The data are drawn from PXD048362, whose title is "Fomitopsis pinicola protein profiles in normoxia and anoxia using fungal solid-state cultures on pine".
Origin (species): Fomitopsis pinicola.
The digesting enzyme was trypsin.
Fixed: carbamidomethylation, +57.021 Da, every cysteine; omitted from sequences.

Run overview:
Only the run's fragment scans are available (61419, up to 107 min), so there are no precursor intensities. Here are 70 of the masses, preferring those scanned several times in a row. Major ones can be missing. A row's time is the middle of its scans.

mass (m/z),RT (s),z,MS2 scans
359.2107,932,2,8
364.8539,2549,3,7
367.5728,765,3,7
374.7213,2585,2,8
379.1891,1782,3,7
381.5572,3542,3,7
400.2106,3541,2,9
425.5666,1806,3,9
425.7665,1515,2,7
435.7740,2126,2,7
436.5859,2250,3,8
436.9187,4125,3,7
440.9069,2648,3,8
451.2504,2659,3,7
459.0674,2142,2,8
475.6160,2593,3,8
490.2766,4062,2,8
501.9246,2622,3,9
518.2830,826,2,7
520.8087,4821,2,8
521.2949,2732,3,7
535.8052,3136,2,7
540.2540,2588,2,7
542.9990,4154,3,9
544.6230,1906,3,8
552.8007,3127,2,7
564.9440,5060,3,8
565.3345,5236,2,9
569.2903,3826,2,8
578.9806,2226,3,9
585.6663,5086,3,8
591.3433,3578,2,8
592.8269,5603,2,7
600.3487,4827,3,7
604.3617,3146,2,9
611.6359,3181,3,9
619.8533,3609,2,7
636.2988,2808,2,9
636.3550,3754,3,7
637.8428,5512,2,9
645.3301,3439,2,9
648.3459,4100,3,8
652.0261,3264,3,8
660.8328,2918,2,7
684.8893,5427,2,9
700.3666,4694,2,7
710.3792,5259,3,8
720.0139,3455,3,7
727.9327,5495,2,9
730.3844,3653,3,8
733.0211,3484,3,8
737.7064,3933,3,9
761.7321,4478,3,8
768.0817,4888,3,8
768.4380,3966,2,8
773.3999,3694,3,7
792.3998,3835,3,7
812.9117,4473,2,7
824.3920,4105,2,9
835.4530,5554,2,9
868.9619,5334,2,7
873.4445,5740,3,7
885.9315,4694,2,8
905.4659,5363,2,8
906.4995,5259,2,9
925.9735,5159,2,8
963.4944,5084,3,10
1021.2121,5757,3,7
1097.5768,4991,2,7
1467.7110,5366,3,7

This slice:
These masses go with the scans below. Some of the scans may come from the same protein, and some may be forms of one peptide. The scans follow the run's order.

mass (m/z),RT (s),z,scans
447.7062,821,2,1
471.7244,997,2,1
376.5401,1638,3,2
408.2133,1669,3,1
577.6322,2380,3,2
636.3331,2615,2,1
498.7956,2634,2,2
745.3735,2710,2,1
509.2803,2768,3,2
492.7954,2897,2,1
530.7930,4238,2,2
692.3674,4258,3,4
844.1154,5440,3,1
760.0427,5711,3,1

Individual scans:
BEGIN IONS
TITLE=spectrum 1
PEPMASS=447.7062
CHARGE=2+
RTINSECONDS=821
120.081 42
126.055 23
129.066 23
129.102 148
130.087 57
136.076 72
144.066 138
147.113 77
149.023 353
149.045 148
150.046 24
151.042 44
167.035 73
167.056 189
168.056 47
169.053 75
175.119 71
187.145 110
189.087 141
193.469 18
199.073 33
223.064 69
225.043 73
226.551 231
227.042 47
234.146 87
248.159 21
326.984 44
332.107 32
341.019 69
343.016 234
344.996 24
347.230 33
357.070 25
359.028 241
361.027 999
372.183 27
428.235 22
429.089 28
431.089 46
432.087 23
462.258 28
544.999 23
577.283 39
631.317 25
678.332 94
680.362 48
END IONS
Assignments: 147.113 is y1 +K, 234.146 is y2 +S, 347.230 is y3 +L, 462.258 is y4 +D, 577.283 is y5 +D, 678.332 is y6 +T, 129.102 is y1-H2O, 130.087 is y1-NH3, 199.073 is b2-H2O, 189.087 is a2
Hits:
#1 DTTDDLSK 90%
From: NEDD8-activating enzyme E1 regulatory subunit (FOMPIDRAFT_62763, S8EB36, Fomitopsis schrenkii)

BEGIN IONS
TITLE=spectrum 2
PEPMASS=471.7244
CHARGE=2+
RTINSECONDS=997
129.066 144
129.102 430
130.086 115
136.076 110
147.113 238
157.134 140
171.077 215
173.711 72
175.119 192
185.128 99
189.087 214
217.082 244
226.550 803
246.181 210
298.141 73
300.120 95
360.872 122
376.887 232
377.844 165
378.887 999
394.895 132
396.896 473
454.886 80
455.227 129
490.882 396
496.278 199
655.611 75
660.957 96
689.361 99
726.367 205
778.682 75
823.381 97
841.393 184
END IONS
Assignments: 147.113 is y1 +K, 246.181 is y2 +V, 496.278 is y4 +SY, 726.367 is y6 +TE, 841.393 is y7 +D, 217.082 is b2 +TD, 129.102 is y1-H2O, 130.086 is y1-NH3, 823.381 is y7-H2O, 300.120 is b3-H2O, 189.087 is a2, 136.076 is imm. Y
Hits:
#1 TDTESYVK 99%
From: NEDD8-activating enzyme E1 regulatory subunit (FOMPIDRAFT_62763, S8EB36, Fomitopsis schrenkii)

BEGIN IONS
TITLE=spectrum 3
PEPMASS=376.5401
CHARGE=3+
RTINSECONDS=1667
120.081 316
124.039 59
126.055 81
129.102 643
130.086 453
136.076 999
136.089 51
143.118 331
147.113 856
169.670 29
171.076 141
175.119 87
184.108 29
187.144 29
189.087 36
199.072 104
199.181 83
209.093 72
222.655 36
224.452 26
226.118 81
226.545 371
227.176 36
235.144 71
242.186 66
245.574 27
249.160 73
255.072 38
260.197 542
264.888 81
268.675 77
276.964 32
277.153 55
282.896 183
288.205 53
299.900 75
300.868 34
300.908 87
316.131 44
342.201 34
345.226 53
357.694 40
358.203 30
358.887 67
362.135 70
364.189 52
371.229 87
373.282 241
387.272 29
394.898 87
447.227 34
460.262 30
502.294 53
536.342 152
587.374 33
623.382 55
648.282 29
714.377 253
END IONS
Assignments: 175.119 is y1 +R, 288.205 is y2 +L, 387.272 is y3 +V, 502.294 is y4 +D, 714.377 is y6 +PD, 357.694 is y6^2, 143.118 is a2
Hits:
#1 GIDKPDDVLR 90%
From: Zn(2)-C6 fungal-type domain-containing protein (FOMPIDRAFT_1048652, S8E8Z9, Fomitopsis schrenkii)

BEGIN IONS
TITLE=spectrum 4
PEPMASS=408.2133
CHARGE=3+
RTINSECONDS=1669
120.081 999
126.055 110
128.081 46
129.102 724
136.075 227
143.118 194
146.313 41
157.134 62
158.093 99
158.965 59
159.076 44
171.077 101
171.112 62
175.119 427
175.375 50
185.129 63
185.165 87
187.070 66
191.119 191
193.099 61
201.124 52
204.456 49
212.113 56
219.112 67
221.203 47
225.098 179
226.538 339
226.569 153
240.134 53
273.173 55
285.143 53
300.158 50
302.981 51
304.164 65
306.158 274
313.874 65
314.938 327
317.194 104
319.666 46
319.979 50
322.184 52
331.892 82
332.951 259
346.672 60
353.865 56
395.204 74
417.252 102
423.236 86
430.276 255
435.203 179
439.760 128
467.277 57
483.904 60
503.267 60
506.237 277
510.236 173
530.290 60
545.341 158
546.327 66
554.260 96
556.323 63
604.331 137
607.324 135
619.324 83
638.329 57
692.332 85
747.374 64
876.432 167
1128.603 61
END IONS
Assignments: 175.119 is y1 +R, 306.158 is y2 +M, 435.203 is y3 +E, 506.237 is y4 +A, 619.324 is y5 +I, 747.374 is y6 +Q, 876.432 is y7 +E, 219.112 is b2 +AF, 158.093 is y1-NH3, 191.119 is a2, 120.081 is imm. F
Hits:
#1 AFKEQIAEMR 99%
From: NEDD8-activating enzyme E1 regulatory subunit (FOMPIDRAFT_62763, S8EB36, Fomitopsis schrenkii)

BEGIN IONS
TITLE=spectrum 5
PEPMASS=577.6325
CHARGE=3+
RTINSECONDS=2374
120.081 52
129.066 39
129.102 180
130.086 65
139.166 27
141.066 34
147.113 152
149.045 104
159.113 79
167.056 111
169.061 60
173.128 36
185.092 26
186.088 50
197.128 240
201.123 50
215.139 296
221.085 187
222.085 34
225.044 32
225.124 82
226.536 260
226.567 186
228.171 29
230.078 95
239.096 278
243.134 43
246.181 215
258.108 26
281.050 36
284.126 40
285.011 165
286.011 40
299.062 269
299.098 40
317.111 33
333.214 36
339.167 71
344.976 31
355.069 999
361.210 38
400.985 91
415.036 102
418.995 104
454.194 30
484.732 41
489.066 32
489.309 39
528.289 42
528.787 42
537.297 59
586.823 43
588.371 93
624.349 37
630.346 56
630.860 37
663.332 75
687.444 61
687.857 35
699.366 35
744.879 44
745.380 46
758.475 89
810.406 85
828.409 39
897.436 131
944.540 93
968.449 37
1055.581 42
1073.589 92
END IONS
Assignments: 147.113 is y1 +K, 246.181 is y2 +V, 361.210 is y3 +D, 489.309 is y4 +K, 588.371 is y5 +V, 687.444 is y6 +V, 758.475 is y7 +A, 944.540 is y9 +GE, 1073.589 is y10 +E, 537.297 is y10^2, 586.823 is y11^2 +V, 630.346 is y12^2 +S, 687.857 is y13^2 +D, 744.879 is y14^2 +N, 243.134 is b2 +EL, 129.102 is y1-H2O, 130.086 is y1-NH3, 228.171 is y2-H2O, 1055.581 is y10-H2O, 528.289 is y10-H2O^2, 528.787 is y10-NH3^2, 225.124 is b2-H2O, 339.167 is b3-H2O, 454.194 is b4-H2O, 215.139 is a2, 258.108 is int GEA, 299.098 is int NDS-H2O, 317.111 is int NDS, 745.380 is y14^2 13C
Hits:
#1 ELNDSVEGEAVVKDVK 99%
From: NEDD8-activating enzyme E1 regulatory subunit (FOMPIDRAFT_62763, S8EB36, Fomitopsis schrenkii)

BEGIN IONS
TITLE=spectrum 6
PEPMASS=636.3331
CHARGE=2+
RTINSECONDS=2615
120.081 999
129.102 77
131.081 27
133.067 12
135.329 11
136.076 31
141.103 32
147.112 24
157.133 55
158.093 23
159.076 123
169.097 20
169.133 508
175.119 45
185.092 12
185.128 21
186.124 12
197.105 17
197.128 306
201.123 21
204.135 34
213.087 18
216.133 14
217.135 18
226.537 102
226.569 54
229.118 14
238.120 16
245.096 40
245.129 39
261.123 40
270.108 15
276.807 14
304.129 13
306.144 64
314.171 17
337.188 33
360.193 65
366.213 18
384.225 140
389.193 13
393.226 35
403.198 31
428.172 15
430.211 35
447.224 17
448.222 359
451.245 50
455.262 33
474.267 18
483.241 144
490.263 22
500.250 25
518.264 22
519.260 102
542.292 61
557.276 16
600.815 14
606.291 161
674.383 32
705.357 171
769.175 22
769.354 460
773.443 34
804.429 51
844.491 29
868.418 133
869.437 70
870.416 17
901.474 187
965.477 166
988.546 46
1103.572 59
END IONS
Assignments: 175.119 is y1 +R, 474.267 is y4 +DAL, 674.383 is y6 +TV, 773.443 is y7 +V, 844.491 is y8 +A, 988.546 is y10 +GS, 1103.572 is y11 +D, 600.815 is y12^2 +P, 169.097 is b2 +AP, 158.093 is y1-NH3, 141.103 is a2
Hits:
#1 APDGSAVTVDALR 90%
From: NEDD8-activating enzyme E1 regulatory subunit (FOMPIDRAFT_62763, S8EB36, Fomitopsis schrenkii)
Probably co-isolated: TGFPVYSAPM(+15.99)GK, 2+, precursor 635.81. Ions: 147.112 is y1, 159.076 is b2, 204.135 is y2, 306.144 is b3, 403.198 is b4, 448.222 is y4, 519.260 is y5, 606.291 is y6, 769.354 is y7, 868.418 is y8, 965.477 is y9

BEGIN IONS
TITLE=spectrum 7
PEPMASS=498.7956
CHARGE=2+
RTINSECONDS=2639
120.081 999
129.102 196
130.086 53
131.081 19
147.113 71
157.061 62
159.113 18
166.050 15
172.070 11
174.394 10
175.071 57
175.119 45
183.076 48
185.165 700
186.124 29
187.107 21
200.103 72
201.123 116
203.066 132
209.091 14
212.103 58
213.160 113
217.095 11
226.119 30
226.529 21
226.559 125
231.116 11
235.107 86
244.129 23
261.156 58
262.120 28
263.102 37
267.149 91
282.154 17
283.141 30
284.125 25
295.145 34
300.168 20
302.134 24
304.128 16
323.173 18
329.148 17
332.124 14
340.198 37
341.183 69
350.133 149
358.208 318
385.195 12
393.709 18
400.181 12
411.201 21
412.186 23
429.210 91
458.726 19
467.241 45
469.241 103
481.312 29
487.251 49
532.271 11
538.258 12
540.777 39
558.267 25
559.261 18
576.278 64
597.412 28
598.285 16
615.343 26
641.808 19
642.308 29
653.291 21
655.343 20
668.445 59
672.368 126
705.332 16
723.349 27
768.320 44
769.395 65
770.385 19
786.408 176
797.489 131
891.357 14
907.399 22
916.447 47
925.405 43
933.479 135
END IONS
Assignments: 175.119 is y1 +R, 597.412 is y5, 668.445 is y6 +A, 797.489 is y7 +E, 200.103 is b2 +AQ, 329.148 is b3 +E, 400.181 is b4 +A, 481.312 is y4-NH3, 183.076 is b2-NH3
Hits:
#1 AQEAVPLLR 90%
From: NEDD8-activating enzyme E1 regulatory subunit (FOMPIDRAFT_62763, S8EB36, Fomitopsis schrenkii)
Probably co-isolated: LVSDFFNGKEPNK, 3+, precursor 498.92. Ions: 147.113 is y1, 213.160 is b2, 261.156 is y2, 358.208 is y3, 487.251 is y4, 615.343 is y5, 672.368 is y6, 786.408 is y7, 933.479 is y8

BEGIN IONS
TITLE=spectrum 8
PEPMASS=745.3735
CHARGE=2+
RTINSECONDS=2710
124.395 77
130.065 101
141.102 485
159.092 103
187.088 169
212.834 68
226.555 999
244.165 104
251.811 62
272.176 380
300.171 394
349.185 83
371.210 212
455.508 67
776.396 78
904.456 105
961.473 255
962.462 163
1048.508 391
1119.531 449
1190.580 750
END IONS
Assignments: 349.185 is y3 +SSR, 776.396 is y7, 904.456 is y8 +Q, 961.473 is y9 +G, 1048.508 is y10 +S, 1119.531 is y11 +A, 1190.580 is y12 +A, 300.171 is b2 +LW, 371.210 is b3 +A, 272.176 is a2, 159.092 is imm. W
Hits:
#1 LWAASGQNALESSR 99%
From: NEDD8-activating enzyme E1 regulatory subunit (FOMPIDRAFT_62763, S8EB36, Fomitopsis schrenkii)

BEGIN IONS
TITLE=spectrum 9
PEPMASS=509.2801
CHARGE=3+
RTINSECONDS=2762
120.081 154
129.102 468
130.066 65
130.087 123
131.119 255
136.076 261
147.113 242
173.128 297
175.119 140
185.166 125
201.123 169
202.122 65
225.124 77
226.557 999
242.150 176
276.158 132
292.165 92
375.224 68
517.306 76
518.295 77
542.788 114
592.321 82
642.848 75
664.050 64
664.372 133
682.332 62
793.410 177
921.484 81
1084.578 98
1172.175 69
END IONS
Assignments: 147.113 is y1 +K, 276.158 is y2 +E, 375.224 is y3 +V, 664.372 is y6 +FAA, 793.410 is y7 +E, 1084.578 is y9 +YK, 542.788 is y9^2, 592.321 is y10^2 +V, 642.848 is y11^2 +T, 242.150 is b2 +LQ, 129.102 is y1-H2O, 130.087 is y1-NH3, 130.066 is y2-NH3^2, 225.124 is b2-NH3, 173.128 is int TV-CO, 201.123 is int TV, 292.165 is int YK, 120.081 is imm. F, 136.076 is imm. Y
Hits:
#1 LQTVYKEFAAVEK 99%
From: NEDD8-activating enzyme E1 regulatory subunit (FOMPIDRAFT_62763, S8EB36, Fomitopsis schrenkii)

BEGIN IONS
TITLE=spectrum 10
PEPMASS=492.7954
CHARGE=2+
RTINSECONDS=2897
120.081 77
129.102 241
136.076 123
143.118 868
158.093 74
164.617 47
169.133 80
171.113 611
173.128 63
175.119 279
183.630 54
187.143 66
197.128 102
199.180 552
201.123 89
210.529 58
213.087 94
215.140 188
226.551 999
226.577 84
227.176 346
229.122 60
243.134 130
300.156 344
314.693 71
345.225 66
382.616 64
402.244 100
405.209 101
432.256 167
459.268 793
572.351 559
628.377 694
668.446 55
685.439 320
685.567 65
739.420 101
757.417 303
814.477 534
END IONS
Assignments: 175.119 is y1 +R, 345.225 is y3 +AV, 402.244 is y4 +G, 459.268 is y5 +G, 572.351 is y6 +L, 685.439 is y7 +L, 814.477 is y8 +E, 171.113 is b2 +AV, 300.156 is b3 +E, 158.093 is y1-NH3, 143.118 is a2, 199.180 is int LL-CO, 215.140 is int EL-CO, 227.176 is int LL, 243.134 is int EL
Hits:
#1 AVELLGGAVR 99%
From: Peptidase M20 dimerisation domain-containing protein (FOMPIDRAFT_1063152, S8DM60, Fomitopsis schrenkii)

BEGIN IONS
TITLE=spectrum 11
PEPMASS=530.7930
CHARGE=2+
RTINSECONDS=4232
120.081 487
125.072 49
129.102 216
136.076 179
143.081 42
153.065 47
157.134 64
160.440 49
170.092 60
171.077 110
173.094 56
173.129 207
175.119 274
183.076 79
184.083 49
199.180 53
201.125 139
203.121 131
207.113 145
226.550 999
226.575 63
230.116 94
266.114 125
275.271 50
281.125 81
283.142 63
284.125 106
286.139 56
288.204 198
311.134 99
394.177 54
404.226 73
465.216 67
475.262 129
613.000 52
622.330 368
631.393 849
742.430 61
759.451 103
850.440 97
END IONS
Assignments: none
Hits: no confident match

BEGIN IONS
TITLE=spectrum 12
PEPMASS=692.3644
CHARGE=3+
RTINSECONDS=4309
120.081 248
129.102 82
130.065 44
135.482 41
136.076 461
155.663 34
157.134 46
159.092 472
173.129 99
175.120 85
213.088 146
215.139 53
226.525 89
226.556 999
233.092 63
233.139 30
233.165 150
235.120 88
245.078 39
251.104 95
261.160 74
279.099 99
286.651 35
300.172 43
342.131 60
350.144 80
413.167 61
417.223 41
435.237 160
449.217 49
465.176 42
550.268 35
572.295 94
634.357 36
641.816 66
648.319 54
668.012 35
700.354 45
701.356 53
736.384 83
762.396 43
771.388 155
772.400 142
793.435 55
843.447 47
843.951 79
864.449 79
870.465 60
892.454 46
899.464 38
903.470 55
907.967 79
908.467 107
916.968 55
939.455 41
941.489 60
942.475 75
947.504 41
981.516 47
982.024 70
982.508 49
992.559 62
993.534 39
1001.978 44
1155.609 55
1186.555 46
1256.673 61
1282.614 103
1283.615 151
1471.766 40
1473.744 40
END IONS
Assignments: 175.120 is y1 +R, 634.357 is y5, 864.449 is y7 +TE, 992.559 is y8 +K, 1155.609 is y9 +Y, 1256.673 is y10 +T, 1471.766 is y12 +SQ, 736.384 is y12^2, 843.447 is y14^2 +TL, 907.967 is y15^2 +E, 981.516 is y16^2 +F, 261.160 is b2 +LF, 899.464 is y15-NH3^2, 648.319 is b11-NH3^2, 942.475 is b16-NH3^2, 233.165 is a2, 120.081 is imm. F, 136.076 is imm. Y, 843.951 is y14^2 13C, 908.467 is y15^2 13C, 982.024 is y16^2 13C
Hits:
#1 LFETLSQTYKTEAFLQR 99%
From: Peptidase M20 dimerisation domain-containing protein (FOMPIDRAFT_1063152, S8DM60, Fomitopsis schrenkii)

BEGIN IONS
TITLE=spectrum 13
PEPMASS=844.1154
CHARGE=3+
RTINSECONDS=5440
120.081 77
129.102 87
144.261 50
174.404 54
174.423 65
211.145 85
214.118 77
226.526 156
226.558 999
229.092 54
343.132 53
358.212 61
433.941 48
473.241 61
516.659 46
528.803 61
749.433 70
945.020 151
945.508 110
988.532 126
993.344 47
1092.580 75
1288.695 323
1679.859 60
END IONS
Assignments: 749.433 is y6, 1092.580 is y9 +DDI, 1288.695 is y11 +PV, 945.020 is y16^2, 988.532 is y17^2 +S, 214.118 is b2 +VN, 358.212 is int PLF, 473.241 is int PLFD, 120.081 is imm. F
Hits:
#1 VNNNLSPLFDKPVDDITFNVLR 90%
From: Zn(2)-C6 fungal-type domain-containing protein (FOMPIDRAFT_1048652, S8E8Z9, Fomitopsis schrenkii)

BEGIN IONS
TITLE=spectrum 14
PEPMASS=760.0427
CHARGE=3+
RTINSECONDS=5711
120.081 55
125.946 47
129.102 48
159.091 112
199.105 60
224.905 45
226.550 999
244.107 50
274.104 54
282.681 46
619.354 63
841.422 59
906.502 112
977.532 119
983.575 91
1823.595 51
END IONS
Assignments: 619.354 is y5, 906.502 is y8 +SSL, 977.532 is y9 +A, 244.107 is b2 +WG, 120.081 is imm. F, 159.091 is imm. W
Hits:
#1 WGEWDADKEALASSLSIFPR 60%
From: NEDD8-activating enzyme E1 regulatory subunit (FOMPIDRAFT_62763, S8EB36, Fomitopsis schrenkii), if the peptide is right

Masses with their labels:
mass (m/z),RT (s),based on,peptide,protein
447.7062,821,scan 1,DTTDDLSK,NEDD8-activating enzyme E1 regulatory subunit (S8EB36)
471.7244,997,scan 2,TDTESYVK,NEDD8-activating enzyme E1 regulatory subunit (S8EB36)
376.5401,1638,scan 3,GIDKPDDVLR,Zn(2)-C6 fungal-type domain-containing protein (S8E8Z9)
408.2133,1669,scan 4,AFKEQIAEMR,NEDD8-activating enzyme E1 regulatory subunit (S8EB36)
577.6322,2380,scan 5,ELNDSVEGEAVVKDVK,NEDD8-activating enzyme E1 regulatory subunit (S8EB36)
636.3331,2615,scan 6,APDGSAVTVDALR,NEDD8-activating enzyme E1 regulatory subunit (S8EB36)
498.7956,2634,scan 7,AQEAVPLLR,NEDD8-activating enzyme E1 regulatory subunit (S8EB36)
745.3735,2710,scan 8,LWAASGQNALESSR,NEDD8-activating enzyme E1 regulatory subunit (S8EB36)
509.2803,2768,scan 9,LQTVYKEFAAVEK,NEDD8-activating enzyme E1 regulatory subunit (S8EB36)
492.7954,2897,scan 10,AVELLGGAVR,Peptidase M20 dimerisation domain-containing protein (S8DM60)
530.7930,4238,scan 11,unassigned,-
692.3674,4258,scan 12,LFETLSQTYKTEAFLQR,Peptidase M20 dimerisation domain-containing protein (S8DM60)
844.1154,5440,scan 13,VNNNLSPLFDKPVDDITFNVLR,Zn(2)-C6 fungal-type domain-containing protein (S8E8Z9)
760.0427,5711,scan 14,WGEWDADKEALASSLSIFPR (uncertain),"NEDD8-activating enzyme E1 regulatory subunit (S8EB36), if the peptide is right"

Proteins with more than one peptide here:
- Scans 1, 2, 4, 5, 6, 7, 8 and 9: 8 peptides of NEDD8-activating enzyme E1 regulatory subunit (FOMPIDRAFT_62763, S8EB36, Fomitopsis schrenkii). These scans cover residues 36-49, 104-128, 154-161, 264-273, 354-374 and 445-457 of its 534 residues. Scan 14 may belong here too.
- Scans 3 and 13: 2 peptides of Zn(2)-C6 fungal-type domain-containing protein (FOMPIDRAFT_1048652, S8E8Z9, Fomitopsis schrenkii). These scans cover residues 613-634 and 683-692 of its 921 residues.
- Scans 10 and 12: 2 peptides of Peptidase M20 dimerisation domain-containing protein (FOMPIDRAFT_1063152, S8DM60, Fomitopsis schrenkii). These scans cover residues 83-109 of its 589 residues.